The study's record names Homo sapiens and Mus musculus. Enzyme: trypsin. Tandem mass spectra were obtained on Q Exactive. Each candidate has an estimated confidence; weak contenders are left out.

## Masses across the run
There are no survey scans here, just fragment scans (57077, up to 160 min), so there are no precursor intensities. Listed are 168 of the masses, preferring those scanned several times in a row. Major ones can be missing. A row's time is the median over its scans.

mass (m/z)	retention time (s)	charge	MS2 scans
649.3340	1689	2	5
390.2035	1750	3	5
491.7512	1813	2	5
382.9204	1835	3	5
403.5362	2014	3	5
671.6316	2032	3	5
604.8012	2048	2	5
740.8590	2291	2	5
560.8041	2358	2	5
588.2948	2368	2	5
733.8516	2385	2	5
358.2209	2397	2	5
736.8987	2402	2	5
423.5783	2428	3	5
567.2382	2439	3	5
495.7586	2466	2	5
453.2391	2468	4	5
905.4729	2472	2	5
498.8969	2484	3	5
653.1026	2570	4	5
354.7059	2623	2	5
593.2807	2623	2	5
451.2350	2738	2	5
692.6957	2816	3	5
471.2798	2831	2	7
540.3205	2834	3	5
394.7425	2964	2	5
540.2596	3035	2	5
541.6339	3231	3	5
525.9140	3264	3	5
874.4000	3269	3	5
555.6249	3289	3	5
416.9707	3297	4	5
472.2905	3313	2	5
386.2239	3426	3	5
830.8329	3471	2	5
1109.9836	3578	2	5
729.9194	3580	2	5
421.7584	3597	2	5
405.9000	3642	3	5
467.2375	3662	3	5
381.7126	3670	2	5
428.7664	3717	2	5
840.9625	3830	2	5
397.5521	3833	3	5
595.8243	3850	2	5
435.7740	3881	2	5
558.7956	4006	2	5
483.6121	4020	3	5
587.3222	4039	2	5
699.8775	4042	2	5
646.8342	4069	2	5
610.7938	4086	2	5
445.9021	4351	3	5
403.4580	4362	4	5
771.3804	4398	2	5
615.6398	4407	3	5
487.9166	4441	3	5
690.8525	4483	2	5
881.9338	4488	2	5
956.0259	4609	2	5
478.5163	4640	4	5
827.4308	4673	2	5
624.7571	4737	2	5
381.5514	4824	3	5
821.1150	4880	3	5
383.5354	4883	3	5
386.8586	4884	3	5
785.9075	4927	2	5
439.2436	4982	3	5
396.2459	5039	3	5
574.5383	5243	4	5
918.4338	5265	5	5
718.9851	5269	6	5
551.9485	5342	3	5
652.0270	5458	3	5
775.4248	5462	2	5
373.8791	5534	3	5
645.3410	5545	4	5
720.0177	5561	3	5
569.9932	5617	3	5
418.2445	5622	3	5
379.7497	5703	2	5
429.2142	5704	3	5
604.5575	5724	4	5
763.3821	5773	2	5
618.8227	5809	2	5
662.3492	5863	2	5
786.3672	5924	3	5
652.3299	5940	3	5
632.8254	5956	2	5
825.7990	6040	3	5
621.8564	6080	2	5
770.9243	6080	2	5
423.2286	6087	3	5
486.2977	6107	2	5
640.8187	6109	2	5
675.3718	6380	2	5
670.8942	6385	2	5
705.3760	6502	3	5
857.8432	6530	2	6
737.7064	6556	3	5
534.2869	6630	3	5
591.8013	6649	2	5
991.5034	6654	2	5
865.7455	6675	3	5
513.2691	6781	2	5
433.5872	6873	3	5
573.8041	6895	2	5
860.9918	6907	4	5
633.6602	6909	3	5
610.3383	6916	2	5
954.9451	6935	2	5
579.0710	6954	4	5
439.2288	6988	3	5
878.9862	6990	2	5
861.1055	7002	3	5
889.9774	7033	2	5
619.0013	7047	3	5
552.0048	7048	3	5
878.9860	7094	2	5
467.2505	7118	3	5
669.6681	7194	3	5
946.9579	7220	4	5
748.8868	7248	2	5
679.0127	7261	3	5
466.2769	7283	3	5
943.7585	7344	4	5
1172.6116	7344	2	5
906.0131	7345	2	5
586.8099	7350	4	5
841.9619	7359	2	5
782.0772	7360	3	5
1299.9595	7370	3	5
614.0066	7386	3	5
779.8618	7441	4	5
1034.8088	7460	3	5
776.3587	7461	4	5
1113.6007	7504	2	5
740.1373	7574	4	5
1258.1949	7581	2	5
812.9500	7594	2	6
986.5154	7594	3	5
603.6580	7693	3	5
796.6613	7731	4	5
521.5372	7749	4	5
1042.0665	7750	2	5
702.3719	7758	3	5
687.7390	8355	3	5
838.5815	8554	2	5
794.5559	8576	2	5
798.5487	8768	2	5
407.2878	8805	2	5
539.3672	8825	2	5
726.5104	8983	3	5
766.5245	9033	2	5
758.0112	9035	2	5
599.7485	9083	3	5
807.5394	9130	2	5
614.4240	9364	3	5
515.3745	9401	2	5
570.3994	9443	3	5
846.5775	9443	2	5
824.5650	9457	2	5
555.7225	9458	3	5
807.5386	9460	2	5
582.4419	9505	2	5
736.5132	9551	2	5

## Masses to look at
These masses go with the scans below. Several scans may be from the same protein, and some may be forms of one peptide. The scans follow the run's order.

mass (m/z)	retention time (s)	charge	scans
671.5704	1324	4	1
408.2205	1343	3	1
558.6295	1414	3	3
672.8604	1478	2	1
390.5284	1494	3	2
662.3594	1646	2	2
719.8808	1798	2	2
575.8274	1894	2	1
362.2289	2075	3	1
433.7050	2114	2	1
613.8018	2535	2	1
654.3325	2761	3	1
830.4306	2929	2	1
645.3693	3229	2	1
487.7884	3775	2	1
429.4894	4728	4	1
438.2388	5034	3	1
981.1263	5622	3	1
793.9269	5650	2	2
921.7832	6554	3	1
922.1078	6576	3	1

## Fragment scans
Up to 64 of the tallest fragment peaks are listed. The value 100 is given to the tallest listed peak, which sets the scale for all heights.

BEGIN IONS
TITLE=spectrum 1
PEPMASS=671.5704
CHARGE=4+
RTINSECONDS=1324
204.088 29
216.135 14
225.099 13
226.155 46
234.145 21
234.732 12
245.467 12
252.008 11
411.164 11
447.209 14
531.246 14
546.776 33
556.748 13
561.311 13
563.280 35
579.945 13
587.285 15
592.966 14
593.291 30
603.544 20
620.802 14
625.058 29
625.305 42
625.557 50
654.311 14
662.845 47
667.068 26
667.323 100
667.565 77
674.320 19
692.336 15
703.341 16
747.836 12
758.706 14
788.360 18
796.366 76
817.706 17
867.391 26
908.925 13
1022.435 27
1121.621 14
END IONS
Proposed peptide: ADSHKEQAPKPSEQKDSEQGSGQSK 90%
Matched peaks: 216.135 y2-H2O, 225.099 int. SH, 226.155 int. PK, 234.145 y2, 411.164 b4, 531.246 y15+++, 546.776 b10++, 563.280 y6, 592.966 b16+++, 625.058 y23++++, 625.305 y23++++ 13C, 625.557 y23++++ 13C2, 667.068 precursor-H2O++++, 667.323 precursor-NH3++++, 674.320 y7-NH3, 703.341 b13++, 747.836 y14++, 796.366 b7, 867.391 b8, 908.925 y17++, 1022.435 y10

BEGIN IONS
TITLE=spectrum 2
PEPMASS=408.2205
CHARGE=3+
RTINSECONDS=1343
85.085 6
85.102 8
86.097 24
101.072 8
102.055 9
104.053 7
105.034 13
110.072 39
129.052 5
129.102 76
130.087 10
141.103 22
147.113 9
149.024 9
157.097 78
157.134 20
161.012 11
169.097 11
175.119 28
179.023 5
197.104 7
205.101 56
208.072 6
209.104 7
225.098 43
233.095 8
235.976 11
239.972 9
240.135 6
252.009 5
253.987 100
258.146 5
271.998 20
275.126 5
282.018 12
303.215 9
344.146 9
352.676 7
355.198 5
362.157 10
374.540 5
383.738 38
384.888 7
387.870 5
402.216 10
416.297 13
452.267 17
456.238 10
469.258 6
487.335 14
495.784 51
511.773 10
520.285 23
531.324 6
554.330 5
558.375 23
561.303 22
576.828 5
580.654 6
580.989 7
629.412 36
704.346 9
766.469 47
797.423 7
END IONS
Proposed peptide: TMSHHAAALKR 99%
Matched peaks: 86.097 imm(L/I), 104.053 imm(M), 110.072 imm(H), 175.119 y1, 205.101 a2, 233.095 b2, 303.215 y2, 344.146 int. SHH-H2O, 362.157 int. SHH, 374.540 y10+++, 383.738 y7++, 402.216 precursor-H2O+++, 416.297 y3, 452.267 y8++, 487.335 y4, 495.784 y9++, 558.375 y5, 561.303 y10++, 629.412 y6, 766.469 y7

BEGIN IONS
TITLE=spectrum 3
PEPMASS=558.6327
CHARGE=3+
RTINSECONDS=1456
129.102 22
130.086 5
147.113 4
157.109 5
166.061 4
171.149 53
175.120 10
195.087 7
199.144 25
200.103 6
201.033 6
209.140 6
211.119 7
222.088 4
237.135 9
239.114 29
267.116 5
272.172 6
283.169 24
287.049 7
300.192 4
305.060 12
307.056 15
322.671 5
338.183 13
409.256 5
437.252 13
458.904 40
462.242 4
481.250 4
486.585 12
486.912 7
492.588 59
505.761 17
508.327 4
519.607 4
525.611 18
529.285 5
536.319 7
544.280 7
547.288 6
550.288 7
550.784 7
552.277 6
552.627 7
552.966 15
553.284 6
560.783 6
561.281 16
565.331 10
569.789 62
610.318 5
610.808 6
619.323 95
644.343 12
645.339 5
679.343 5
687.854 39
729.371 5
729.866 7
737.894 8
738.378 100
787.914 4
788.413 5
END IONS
Proposed peptide: VVTHVQSGTAEHRPR 99%
Matched peaks: 157.109 y1-H2O, 171.149 a2, 175.120 y1, 199.144 b2, 209.140 int. HV-CO, 211.119 int. TH-CO, 237.135 int. HV, 239.114 int. TH, 272.172 y2, 283.169 y4++, 300.192 b3, 338.183 int. VTH, 409.256 a4, 437.252 b4, 458.904 y12+++, 462.242 y8++, 492.588 y13+++, 505.761 y9++, 508.327 a5, 525.611 y14+++, 536.319 b5, 552.627 precursor-H2O+++, 560.783 y10-H2O++, 561.281 y10-NH3++, 565.331 y4, 569.789 y10++, 610.318 y11-H2O++, 610.808 y11-NH3++, 619.323 y11++, 679.343 y12-NH3++, 687.854 y12++, 729.371 y13-H2O++, 729.866 y13-NH3++, 738.378 y13++, 787.914 y14++, 788.413 y14++ 13C

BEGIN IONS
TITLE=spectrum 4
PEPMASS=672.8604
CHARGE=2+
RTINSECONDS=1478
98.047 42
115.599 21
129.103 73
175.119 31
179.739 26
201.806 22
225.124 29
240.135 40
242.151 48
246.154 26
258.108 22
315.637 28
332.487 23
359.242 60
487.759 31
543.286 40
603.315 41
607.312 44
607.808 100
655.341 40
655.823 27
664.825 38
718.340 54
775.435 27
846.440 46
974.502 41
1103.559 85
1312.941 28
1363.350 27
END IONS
Proposed peptide: IQEKKDEDIAR 99%
Matched peaks: 175.119 y1, 225.124 b2-NH3, 242.151 b2, 246.154 y2, 258.108 int. QE, 359.242 y3, 487.759 y8++, 543.286 y9-H2O++, 603.315 y5, 607.312 y10-H2O++, 607.808 y10-NH3++, 718.340 y6, 846.440 y7, 1103.559 y9

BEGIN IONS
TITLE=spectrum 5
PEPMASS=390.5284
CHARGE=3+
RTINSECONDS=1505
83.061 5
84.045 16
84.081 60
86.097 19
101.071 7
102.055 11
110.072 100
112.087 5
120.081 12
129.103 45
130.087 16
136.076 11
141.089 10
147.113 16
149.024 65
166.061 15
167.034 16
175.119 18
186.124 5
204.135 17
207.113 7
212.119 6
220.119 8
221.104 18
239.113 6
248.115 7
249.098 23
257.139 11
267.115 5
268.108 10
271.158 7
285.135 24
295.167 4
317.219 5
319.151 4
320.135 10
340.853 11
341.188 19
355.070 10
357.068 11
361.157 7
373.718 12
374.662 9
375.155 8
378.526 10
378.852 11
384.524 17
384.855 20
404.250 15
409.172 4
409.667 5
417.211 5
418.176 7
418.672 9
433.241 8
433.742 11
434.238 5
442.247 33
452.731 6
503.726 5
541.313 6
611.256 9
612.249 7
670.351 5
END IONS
Proposed peptide: QHAYEHSLGK 99%
Matched peaks: 84.045 imm(E-H2O), 84.081 imm(K-NH3), 86.097 imm(L/I), 101.071 a1, 102.055 imm(E), 110.072 imm(H), 129.103 y1-H2O, 130.087 y1-NH3, 136.076 imm(Y), 147.113 y1, 186.124 y2-H2O, 204.135 y2, 248.115 b2-H2O, 249.098 b2-NH3, 271.158 y5++, 317.219 y3, 319.151 b3-H2O, 320.135 b3-NH3, 374.662 b6-H2O++, 375.155 b6-NH3++, 384.524 precursor-H2O+++, 384.855 precursor-NH3+++, 404.250 y4, 417.211 y7++, 418.176 b7-H2O++, 418.672 b7-NH3++, 452.731 y8++, 503.726 b9-NH3++, 541.313 y5, 611.256 b5-H2O, 670.351 y6

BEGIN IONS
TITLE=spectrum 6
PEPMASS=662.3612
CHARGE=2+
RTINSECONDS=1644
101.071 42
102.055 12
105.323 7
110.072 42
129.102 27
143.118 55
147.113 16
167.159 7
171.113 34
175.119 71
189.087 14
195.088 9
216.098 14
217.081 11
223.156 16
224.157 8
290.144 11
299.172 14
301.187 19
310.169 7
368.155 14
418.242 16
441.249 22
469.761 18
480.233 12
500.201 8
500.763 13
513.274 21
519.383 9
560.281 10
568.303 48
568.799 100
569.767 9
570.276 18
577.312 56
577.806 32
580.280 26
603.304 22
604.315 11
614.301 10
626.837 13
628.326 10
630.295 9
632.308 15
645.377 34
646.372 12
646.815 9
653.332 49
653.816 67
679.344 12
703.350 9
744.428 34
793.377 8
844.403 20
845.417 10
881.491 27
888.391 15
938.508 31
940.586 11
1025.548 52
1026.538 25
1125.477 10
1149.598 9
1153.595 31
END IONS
Proposed peptide: AVQSGHVNLKDR 99%
Matched peaks: 101.071 imm(Q), 110.072 imm(H), 143.118 a2, 171.113 b2, 175.119 y1, 195.088 int. GH, 216.098 int. QS, 290.144 y2, 299.172 b3, 418.242 y3, 441.249 y7++, 469.761 y8++, 513.274 y9++, 568.303 y10-H2O++, 568.799 y10-NH3++, 577.312 y10++, 580.280 b6, 626.837 y11++, 645.377 y5, 679.344 b7, 744.428 y6, 881.491 y7, 938.508 y8, 1025.548 y9, 1149.598 b11, 1153.595 y10

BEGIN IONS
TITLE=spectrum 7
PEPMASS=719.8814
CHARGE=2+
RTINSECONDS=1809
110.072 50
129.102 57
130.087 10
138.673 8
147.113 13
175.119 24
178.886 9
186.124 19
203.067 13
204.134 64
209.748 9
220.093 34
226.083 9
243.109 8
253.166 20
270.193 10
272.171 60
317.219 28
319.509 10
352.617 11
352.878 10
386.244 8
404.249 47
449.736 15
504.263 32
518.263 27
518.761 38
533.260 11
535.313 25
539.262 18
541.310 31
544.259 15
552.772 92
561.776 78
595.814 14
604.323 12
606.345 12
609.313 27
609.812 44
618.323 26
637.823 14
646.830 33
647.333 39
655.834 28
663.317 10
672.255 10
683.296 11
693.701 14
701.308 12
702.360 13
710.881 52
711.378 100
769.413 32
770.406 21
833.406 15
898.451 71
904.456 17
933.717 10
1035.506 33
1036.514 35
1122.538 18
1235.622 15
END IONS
Relative to scan 5, the neutral mass is about 269.18 Da heavier. The peaks in common include that scan's y1, y2, y3, y4 and y5.
Proposed peptide: LRQHAYEHSLGK 99%
Matched peaks: 110.072 imm(H), 129.102 y1-H2O, 130.087 y1-NH3, 147.113 y1, 186.124 y2-H2O, 204.134 y2, 253.166 b2-NH3, 270.193 b2, 317.219 y3, 386.244 y4-H2O, 404.249 y4, 449.736 b7++, 518.263 b8++, 535.313 b4, 541.310 y5, 552.772 b9-H2O++, 561.776 b9++, 606.345 b5, 609.313 b10-H2O++, 609.812 b10-NH3++, 618.323 b10++, 637.823 b11-H2O++, 646.830 b11++, 647.333 b11++ 13C, 710.881 precursor-H2O++, 711.378 precursor-NH3++, 769.413 b6, 833.406 y7, 898.451 b7, 904.456 y8, 1035.506 b8, 1036.514 b8 13C, 1122.538 b9, 1235.622 b10

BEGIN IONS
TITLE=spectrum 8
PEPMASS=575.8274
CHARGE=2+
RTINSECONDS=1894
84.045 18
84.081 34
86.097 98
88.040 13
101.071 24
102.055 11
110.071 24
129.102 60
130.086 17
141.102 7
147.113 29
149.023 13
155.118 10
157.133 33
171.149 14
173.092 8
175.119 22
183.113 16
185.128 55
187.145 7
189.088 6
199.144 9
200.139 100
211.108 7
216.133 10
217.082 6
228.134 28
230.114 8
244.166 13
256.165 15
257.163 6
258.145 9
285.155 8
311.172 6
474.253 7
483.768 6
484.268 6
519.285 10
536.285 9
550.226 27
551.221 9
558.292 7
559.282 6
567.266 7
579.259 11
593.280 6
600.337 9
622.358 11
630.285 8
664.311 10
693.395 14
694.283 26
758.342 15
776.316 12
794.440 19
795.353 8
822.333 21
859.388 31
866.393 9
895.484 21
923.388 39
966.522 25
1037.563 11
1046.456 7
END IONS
Proposed peptide: IAATTAYSKPK 99%
Matched peaks: 84.081 imm(K-NH3), 86.097 imm(L/I), 129.102 y1-H2O, 130.086 y1-NH3, 147.113 y1, 157.133 a2, 185.128 b2, 244.166 y2, 256.165 b3, 483.768 y9++, 484.268 y9++ 13C, 519.285 y10++, 622.358 y5, 693.395 y6, 794.440 y7, 895.484 y8, 966.522 y9, 1037.563 y10
Probably co-isolated: VGQAMASTEEK/2 at m/z 575.78, with 285.155 b3, 593.280 y5, 664.311 y6, 795.353 y7, 866.393 y8

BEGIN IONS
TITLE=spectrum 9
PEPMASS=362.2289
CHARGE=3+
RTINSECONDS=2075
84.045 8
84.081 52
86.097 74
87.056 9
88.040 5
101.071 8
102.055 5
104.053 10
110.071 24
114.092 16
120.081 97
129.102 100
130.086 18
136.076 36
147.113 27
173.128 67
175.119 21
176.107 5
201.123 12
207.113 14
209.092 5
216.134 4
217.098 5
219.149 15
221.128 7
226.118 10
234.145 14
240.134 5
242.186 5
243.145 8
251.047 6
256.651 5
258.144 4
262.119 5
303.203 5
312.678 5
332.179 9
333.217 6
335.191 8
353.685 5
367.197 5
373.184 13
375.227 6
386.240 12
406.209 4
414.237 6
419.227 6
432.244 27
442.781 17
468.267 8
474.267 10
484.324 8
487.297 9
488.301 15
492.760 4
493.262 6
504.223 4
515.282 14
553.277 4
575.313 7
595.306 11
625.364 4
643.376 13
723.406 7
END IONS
Proposed peptide: SLLKKPDGVK 99%
Matched peaks: 84.081 imm(K-NH3), 86.097 imm(L/I), 88.040 imm(D), 129.102 y1-H2O, 130.086 y1-NH3, 147.113 y1, 173.128 a2, 201.123 b2, 258.144 y5++, 303.203 y3, 333.217 y9+++, 386.240 y7++, 442.781 y8++, 515.282 y5, 625.364 y6-H2O, 643.376 y6

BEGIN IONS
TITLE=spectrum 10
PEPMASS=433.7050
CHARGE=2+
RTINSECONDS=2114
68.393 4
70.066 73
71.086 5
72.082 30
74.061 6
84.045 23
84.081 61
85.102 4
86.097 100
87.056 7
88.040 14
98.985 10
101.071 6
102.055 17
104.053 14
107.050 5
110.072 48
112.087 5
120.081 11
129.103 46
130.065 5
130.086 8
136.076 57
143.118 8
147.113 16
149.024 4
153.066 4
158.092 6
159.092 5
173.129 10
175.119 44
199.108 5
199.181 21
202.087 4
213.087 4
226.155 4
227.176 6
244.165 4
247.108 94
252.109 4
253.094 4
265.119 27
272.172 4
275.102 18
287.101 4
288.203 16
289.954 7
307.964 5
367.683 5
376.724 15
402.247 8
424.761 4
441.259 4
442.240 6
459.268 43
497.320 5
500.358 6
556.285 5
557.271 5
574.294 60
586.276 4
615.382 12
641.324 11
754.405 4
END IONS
Proposed peptide: EYDGNIR 99%
Matched peaks: 84.045 imm(E-H2O), 86.097 imm(L/I), 87.056 imm(N), 88.040 imm(D), 102.055 a1, 112.087 imm(R-NH3), 136.076 imm(Y), 158.092 y1-NH3, 175.119 y1, 265.119 a2, 275.102 b2-H2O, 287.101 int. DGN, 288.203 y2, 402.247 y3, 441.259 y4-H2O, 442.240 y4-NH3, 459.268 y4, 556.285 y5-H2O, 557.271 y5-NH3, 574.294 y5

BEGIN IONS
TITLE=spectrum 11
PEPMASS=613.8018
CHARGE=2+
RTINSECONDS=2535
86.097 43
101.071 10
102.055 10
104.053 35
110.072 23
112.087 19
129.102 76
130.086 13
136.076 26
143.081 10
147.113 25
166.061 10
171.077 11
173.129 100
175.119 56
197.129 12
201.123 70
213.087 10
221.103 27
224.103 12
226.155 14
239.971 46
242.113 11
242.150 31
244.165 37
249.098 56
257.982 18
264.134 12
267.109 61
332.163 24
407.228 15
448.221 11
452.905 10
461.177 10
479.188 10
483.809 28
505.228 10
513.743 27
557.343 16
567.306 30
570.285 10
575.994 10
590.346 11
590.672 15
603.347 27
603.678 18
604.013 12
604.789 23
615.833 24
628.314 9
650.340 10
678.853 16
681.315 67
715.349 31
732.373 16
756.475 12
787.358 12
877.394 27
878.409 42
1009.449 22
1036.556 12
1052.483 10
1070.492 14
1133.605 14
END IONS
Proposed peptide: SLMYSEANRR 99%
Matched peaks: 86.097 imm(L/I), 102.055 imm(E), 104.053 imm(M), 112.087 imm(R-NH3), 136.076 imm(Y), 173.129 a2, 175.119 y1, 201.123 b2, 332.163 b3, 448.221 y7++, 505.228 y8-NH3++, 513.743 y8++, 570.285 y9++, 604.789 precursor-H2O++, 628.314 y5-NH3, 715.349 y6-NH3, 732.373 y6, 878.409 y7-NH3, 1009.449 y8-NH3, 1052.483 b9

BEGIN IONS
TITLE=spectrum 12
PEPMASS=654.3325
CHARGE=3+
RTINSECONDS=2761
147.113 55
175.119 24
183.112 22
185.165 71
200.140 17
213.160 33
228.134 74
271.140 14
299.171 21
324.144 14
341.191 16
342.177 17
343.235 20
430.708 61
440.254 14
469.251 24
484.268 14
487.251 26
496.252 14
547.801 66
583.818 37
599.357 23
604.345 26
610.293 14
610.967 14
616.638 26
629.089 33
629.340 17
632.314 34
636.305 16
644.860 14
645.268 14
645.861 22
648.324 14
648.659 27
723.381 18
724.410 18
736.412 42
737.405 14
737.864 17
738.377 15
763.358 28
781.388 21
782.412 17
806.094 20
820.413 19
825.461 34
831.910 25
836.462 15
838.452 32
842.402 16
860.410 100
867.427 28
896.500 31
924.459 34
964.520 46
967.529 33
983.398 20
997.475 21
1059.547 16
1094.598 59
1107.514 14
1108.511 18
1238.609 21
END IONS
Proposed peptide: INATSHVIQHPMYGAGHK 98%
Matched peaks: 147.113 y1, 185.165 int. VI-CO, 200.140 a2, 213.160 int. VI, 228.134 b2, 299.171 b3, 341.191 y3, 430.708 y8++, 469.251 y5, 487.251 b5, 616.638 y17+++, 632.314 y6, 648.324 precursor-H2O+++, 648.659 precursor-NH3+++, 723.381 b7, 737.864 y13++, 763.358 y7, 781.388 y14++, 831.910 y15++, 836.462 b8, 860.410 y8, 867.427 y16++, 924.459 y17++, 964.520 b9, 997.475 y9, 1238.609 y11

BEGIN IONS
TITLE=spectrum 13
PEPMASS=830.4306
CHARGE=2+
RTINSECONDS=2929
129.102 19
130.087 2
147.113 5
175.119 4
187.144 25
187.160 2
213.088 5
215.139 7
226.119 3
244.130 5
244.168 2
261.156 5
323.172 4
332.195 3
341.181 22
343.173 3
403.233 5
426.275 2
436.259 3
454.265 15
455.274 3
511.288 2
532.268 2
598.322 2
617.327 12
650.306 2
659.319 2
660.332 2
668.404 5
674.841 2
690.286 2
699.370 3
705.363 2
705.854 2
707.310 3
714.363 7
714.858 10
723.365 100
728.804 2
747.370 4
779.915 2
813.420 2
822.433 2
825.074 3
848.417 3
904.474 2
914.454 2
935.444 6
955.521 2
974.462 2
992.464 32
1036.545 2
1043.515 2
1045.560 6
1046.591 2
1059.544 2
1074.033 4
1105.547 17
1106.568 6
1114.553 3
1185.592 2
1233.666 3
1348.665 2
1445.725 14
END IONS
Proposed peptide: TIPDKIGSTSGAEAANK 99%
Matched peaks: 129.102 y1-H2O, 130.087 y1-NH3, 147.113 y1, 187.144 a2, 213.088 int. PD, 215.139 b2, 244.130 y2-NH3, 261.156 y2, 332.195 y3, 341.181 int. PDK, 403.233 y4, 454.265 int. IPDK, 511.288 int. PDKIG, 532.268 y5, 598.322 int. PDKIGS, 617.327 y13++, 660.332 y7, 668.404 b6, 674.841 y14++, 714.363 y15-H2O++, 714.858 y15-NH3++, 723.365 y15++, 747.370 y8, 779.915 y16++, 848.417 y9, 935.444 y10, 974.462 y11-H2O, 992.464 y11, 1105.547 y12, 1233.666 y13, 1348.665 y14, 1445.725 y15

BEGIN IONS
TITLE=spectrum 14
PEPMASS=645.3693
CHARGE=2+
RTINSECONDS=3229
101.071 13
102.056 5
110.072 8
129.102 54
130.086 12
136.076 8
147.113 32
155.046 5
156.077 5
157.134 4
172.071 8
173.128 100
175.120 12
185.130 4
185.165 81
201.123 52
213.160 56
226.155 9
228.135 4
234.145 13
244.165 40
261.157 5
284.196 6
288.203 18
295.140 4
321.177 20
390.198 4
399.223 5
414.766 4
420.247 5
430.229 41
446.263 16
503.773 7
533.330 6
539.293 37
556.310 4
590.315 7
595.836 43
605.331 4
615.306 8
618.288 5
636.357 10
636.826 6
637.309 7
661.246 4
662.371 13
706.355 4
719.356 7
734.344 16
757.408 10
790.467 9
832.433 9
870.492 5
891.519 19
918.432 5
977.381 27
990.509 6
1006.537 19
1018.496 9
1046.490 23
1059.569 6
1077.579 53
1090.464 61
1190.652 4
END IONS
Proposed peptide: VLADTKELVSSK 99%
Matched peaks: 102.056 imm(E), 129.102 y1-H2O, 130.086 y1-NH3, 147.113 y1, 157.134 int. LA-CO, 185.130 int. LA, 185.165 a2, 213.160 b2, 234.145 y2, 284.196 b3, 321.177 y3, 399.223 b4, 420.247 y4, 446.263 y8++, 503.773 y9++, 533.330 y5, 539.293 y10++, 595.836 y11++, 662.371 y6, 757.408 b7, 790.467 y7, 870.492 b8, 891.519 y8, 1006.537 y9, 1059.569 y10-H2O, 1077.579 y10, 1190.652 y11

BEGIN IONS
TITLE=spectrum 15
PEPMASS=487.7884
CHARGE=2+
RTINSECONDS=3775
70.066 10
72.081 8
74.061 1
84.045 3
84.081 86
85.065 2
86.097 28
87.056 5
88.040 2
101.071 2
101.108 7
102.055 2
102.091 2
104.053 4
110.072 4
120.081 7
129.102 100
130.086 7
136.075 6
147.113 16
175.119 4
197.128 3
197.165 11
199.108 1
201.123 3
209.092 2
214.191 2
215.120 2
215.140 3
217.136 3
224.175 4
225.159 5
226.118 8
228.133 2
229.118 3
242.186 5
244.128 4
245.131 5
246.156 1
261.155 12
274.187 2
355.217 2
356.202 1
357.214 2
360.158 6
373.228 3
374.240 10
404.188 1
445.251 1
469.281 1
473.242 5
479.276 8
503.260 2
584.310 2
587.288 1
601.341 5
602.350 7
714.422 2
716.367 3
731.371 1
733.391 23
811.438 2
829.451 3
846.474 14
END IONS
Proposed peptide: KLMLDLNK 99%
Matched peaks: 84.081 imm(K-NH3), 86.097 imm(L/I), 87.056 imm(N), 88.040 imm(D), 101.108 a1, 104.053 imm(M), 129.102 y1-H2O, 130.086 y1-NH3, 147.113 y1, 214.191 a2, 224.175 b2-H2O, 225.159 b2-NH3, 242.186 b2, 244.128 y2-NH3, 261.155 y2, 355.217 b3-H2O, 356.202 b3-NH3, 357.214 y3-NH3, 360.158 int. MLD, 373.228 b3, 374.240 y3, 469.281 b4-NH3, 473.242 int. LMLD, 479.276 precursor-NH3++, 584.310 b5-NH3, 601.341 b5, 602.350 y5, 714.422 b6, 716.367 y6-NH3, 733.391 y6, 811.438 b7-NH3, 829.451 y7-NH3, 846.474 y7

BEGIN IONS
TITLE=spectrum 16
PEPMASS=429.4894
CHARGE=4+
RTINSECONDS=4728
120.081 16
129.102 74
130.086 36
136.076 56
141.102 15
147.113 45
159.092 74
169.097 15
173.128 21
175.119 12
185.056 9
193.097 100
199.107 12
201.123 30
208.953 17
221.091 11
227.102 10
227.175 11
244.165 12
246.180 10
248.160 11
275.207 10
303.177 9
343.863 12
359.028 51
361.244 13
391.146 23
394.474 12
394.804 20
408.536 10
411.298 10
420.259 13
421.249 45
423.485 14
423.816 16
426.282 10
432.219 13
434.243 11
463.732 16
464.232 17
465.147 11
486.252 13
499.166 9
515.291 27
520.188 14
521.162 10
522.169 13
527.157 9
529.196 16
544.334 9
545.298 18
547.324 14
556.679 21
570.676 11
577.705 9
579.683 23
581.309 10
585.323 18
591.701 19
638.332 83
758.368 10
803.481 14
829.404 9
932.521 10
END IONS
Proposed peptide: DLKEVTPEGLQMVKK 99%
Matched peaks: 129.102 y1-H2O, 130.086 y1-NH3, 147.113 y1, 201.123 a2, 275.207 y2, 343.863 y9+++, 486.252 b4, 515.291 y9++, 585.323 b5, 803.481 y7, 932.521 y8

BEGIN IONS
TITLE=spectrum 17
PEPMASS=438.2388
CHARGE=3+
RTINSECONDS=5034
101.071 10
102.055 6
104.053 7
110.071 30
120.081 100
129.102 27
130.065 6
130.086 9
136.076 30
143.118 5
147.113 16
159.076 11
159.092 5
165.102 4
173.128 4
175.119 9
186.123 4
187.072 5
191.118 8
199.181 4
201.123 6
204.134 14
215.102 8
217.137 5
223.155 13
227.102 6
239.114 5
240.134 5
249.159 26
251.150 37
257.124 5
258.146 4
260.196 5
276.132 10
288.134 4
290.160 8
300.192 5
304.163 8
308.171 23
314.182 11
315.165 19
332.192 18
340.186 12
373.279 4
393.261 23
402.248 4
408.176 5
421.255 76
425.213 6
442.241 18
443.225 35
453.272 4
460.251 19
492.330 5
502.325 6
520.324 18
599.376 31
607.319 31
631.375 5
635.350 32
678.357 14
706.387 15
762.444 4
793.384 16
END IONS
Proposed peptide: HLGIVDAFQQGK 99%
Matched peaks: 101.071 imm(Q), 110.071 imm(H), 120.081 imm(F), 129.102 y1-H2O, 130.086 y1-NH3, 147.113 y1, 159.076 int. DA-CO, 186.123 y2-H2O, 187.072 int. DA, 204.134 y2, 215.102 int. VD, 223.155 a2, 251.150 b2, 257.124 int. QQ, 276.132 int. FQ, 290.160 b3-H2O, 304.163 y5++, 308.171 b3, 314.182 y3-H2O, 315.165 y3-NH3, 332.192 y3, 393.261 a4, 421.255 b4, 442.241 y4-H2O, 443.225 y4-NH3, 460.251 y4, 492.330 a5, 520.324 b5, 607.319 y5, 635.350 b6, 678.357 y6, 706.387 b7, 793.384 y7

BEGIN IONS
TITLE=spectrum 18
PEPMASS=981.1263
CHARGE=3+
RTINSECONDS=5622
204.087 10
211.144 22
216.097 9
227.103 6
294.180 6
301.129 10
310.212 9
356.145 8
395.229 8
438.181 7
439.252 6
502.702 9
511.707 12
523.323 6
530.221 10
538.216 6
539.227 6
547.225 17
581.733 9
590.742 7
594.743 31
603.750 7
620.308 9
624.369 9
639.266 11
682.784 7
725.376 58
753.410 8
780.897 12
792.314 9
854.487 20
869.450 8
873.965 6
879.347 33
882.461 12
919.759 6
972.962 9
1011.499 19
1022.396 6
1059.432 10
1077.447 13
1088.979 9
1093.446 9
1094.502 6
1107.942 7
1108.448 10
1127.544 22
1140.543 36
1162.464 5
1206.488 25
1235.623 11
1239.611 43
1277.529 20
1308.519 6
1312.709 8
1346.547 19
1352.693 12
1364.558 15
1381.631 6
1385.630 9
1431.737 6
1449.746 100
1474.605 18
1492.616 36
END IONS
Proposed peptide: [Acetyl]-AAPEEHDSPTEASQPIVEEEETKTFK 99%
Matched peaks: 211.144 int. PI, 216.097 int. SQ, 227.103 int. PE, 294.180 y2, 310.212 int. PIV, 356.145 int. PEE, 395.229 y3, 439.252 int. PIVE, 523.323 y4, 530.221 b10-H2O++, 539.227 b10++, 594.743 b11-H2O++, 603.750 b11++, 620.308 y10++, 624.369 y5, 639.266 b12++, 682.784 b13++, 725.376 y12++, 753.410 y6, 780.897 y13-NH3++, 792.314 b7, 879.347 b8, 882.461 y7, 919.759 y24+++, 1011.499 y8, 1059.432 b10-H2O, 1077.447 b10, 1140.543 y9, 1206.488 b11, 1239.611 y10, 1277.529 b12, 1346.547 b13-H2O, 1352.693 y11, 1364.558 b13, 1431.737 y12-H2O, 1449.746 y12, 1474.605 b14-H2O, 1492.616 b14

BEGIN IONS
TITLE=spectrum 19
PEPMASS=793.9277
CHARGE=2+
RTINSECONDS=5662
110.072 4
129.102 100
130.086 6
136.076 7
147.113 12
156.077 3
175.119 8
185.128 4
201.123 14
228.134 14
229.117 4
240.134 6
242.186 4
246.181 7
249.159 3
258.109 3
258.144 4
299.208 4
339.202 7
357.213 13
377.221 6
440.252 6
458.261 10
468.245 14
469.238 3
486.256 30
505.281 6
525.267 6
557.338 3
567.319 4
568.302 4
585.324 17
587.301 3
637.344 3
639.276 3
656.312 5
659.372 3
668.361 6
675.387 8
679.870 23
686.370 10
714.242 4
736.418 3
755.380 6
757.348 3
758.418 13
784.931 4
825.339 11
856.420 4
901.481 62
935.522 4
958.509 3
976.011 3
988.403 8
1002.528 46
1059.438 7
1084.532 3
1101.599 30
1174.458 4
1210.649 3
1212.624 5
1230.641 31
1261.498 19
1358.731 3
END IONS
Against scan 16, this peptide measures about 128.09 Da lighter. Shared peaks include that scan's b4, b5 and y1. Shifted by that mass: that scan's y7 to 675.387 (y6 here).
Proposed peptide: DLKEVTPEGLQMVK 99%
Matched peaks: 129.102 y1-H2O, 130.086 y1-NH3, 147.113 y1, 201.123 a2, 229.117 b2, 240.134 int. KE-H2O, 242.186 int. LK, 246.181 y2, 258.144 int. KE, 339.202 b3-H2O, 357.213 b3, 377.221 y3, 458.261 a4, 468.245 b4-H2O, 486.256 b4, 505.281 y4, 525.267 int. PEGLQ, 567.319 b5-H2O, 568.302 b5-NH3, 585.324 b5, 668.361 b6-H2O, 675.387 y6, 679.870 y12++, 686.370 b6, 736.418 y13++, 901.481 y8, 1002.528 y9, 1101.599 y10, 1212.624 y11-H2O, 1230.641 y11, 1358.731 y12

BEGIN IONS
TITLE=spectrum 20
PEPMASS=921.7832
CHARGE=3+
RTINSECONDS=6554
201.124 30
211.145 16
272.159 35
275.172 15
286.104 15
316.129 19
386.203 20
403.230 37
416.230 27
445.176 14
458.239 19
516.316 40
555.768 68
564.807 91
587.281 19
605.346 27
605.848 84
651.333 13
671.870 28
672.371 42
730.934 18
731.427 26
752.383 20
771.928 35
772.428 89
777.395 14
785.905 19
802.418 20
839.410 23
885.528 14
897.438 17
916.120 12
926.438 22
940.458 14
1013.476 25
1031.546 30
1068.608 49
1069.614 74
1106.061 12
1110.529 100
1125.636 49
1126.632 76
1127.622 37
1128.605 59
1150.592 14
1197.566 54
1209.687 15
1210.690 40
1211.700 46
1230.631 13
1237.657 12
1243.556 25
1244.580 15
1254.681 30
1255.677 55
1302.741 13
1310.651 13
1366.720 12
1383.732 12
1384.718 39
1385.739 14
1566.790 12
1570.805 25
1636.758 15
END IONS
Proposed peptide: TSDPTQDLHFTPLLSPSSSTSASSTAK 90%
Matched peaks: 201.124 y2-NH3, 286.104 b3-H2O, 555.768 y12++, 651.333 y7, 752.383 y8, 802.418 y17-H2O++, 839.410 y9, 916.120 precursor-NH3+++, 926.438 y10, 1013.476 y11, 1110.529 y12, 1197.566 y13, 1230.631 y24++, 1243.556 b11, 1310.651 y14, 1566.790 b14

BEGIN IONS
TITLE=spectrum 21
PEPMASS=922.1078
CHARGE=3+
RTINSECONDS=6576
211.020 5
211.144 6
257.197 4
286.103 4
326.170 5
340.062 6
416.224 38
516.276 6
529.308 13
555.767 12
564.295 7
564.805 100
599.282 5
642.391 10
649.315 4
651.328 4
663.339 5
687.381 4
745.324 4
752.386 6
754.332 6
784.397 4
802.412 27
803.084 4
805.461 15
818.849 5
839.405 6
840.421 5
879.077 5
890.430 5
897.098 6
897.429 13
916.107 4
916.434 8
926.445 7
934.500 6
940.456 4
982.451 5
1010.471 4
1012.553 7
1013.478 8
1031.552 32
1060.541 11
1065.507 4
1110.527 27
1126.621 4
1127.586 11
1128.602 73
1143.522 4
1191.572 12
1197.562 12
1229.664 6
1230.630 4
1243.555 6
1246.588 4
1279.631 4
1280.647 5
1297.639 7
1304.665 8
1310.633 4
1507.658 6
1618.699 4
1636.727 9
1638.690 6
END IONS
Proposed peptide: TSDPTQDLHFTPLLSPSSSTSASSTAK selected as M+1 70%; or TSDPTQ[Deamidated]DLHFTPLLSPSSSTSASSTAK 10%
Either deamidation, or the instrument picked a heavier isotope.
Matched peaks under the best match: 286.103 b3-H2O, 326.170 y7++, 555.767 y12++, 564.295 y6, 599.282 y13++, 651.328 y7, 752.386 y8, 802.412 y17-H2O++, 839.405 y9, 916.107 precursor-NH3+++, 916.434 precursor-NH3+++ 13C, 926.445 y10, 1013.478 y11, 1110.527 y12, 1197.562 y13, 1230.630 y24++, 1243.555 b11, 1279.631 y25-NH3++, 1310.633 y14

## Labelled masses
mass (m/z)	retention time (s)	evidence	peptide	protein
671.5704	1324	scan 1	ADSHKEQAPKPSEQKDSEQGSGQSK	PRRC2B
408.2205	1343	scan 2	TMSHHAAALKR	BIRC6
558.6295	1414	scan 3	VVTHVQSGTAEHRPR	TANC1
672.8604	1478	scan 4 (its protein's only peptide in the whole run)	IQEKKDEDIAR	CCDC50 (rests on one peptide)
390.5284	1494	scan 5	QHAYEHSLGK	PLIN3
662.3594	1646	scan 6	AVQSGHVNLKDR	TAF7
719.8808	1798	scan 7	LRQHAYEHSLGK	PLIN3
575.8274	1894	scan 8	IAATTAYSKPK	MAP3K7
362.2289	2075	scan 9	SLLKKPDGVK	CAMK2D
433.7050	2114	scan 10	EYDGNIR	BIRC6
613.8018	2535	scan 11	SLMYSEANRR	BIRC6
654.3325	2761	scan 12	INATSHVIQHPMYGAGHK	BIRC6
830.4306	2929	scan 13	TIPDKIGSTSGAEAANK	BIRC6
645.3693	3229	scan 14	VLADTKELVSSK	PLIN3
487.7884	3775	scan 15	KLMLDLNK	HADHB
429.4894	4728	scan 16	DLKEVTPEGLQMVKK	PAICS
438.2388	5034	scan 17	HLGIVDAFQQGK	SERPINB9
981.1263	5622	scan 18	[Acetyl]-AAPEEHDSPTEASQPIVEEEETKTFK	DDX47
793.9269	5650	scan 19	DLKEVTPEGLQMVK	PAICS
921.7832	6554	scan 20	TSDPTQDLHFTPLLSPSSSTSASSTAK	TANC1
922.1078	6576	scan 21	TSDPTQDLHFTPLLSPSSSTSASSTAK selected as M+1 (uncertain)	TANC1, if the peptide is right

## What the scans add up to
- Scans 2, 10, 11, 12 and 13: 5 peptides of Dual E2 ubiquitin-conjugating enzyme/E3 ubiquitin-protein ligase BIRC6 (BIRC6, Q9NR09). These scans cover residues 281-290, 3837-3854, 3942-3958, 4726-4732 and 4789-4799 of its 4857 residues.
- Scans 3 and 20: 2 peptides of Protein TANC1 (TANC1, Q9C0D5). These scans cover residues 451-477 and 1705-1719 of its 1861 residues. Scan 21 may belong here too.
- Scans 5, 7 and 14: 3 peptides of Perilipin-3 (PLIN3, O60664). These scans cover residues 117-128 and 246-257 of its 434 residues.
- Scans 16 and 19: 2 peptides of Bifunctional phosphoribosylaminoimidazole carboxylase/phosphoribosylaminoimidazole succinocarboxamide synthetase (PAICS, P22234). These scans cover residues 233-247 of its 425 residues.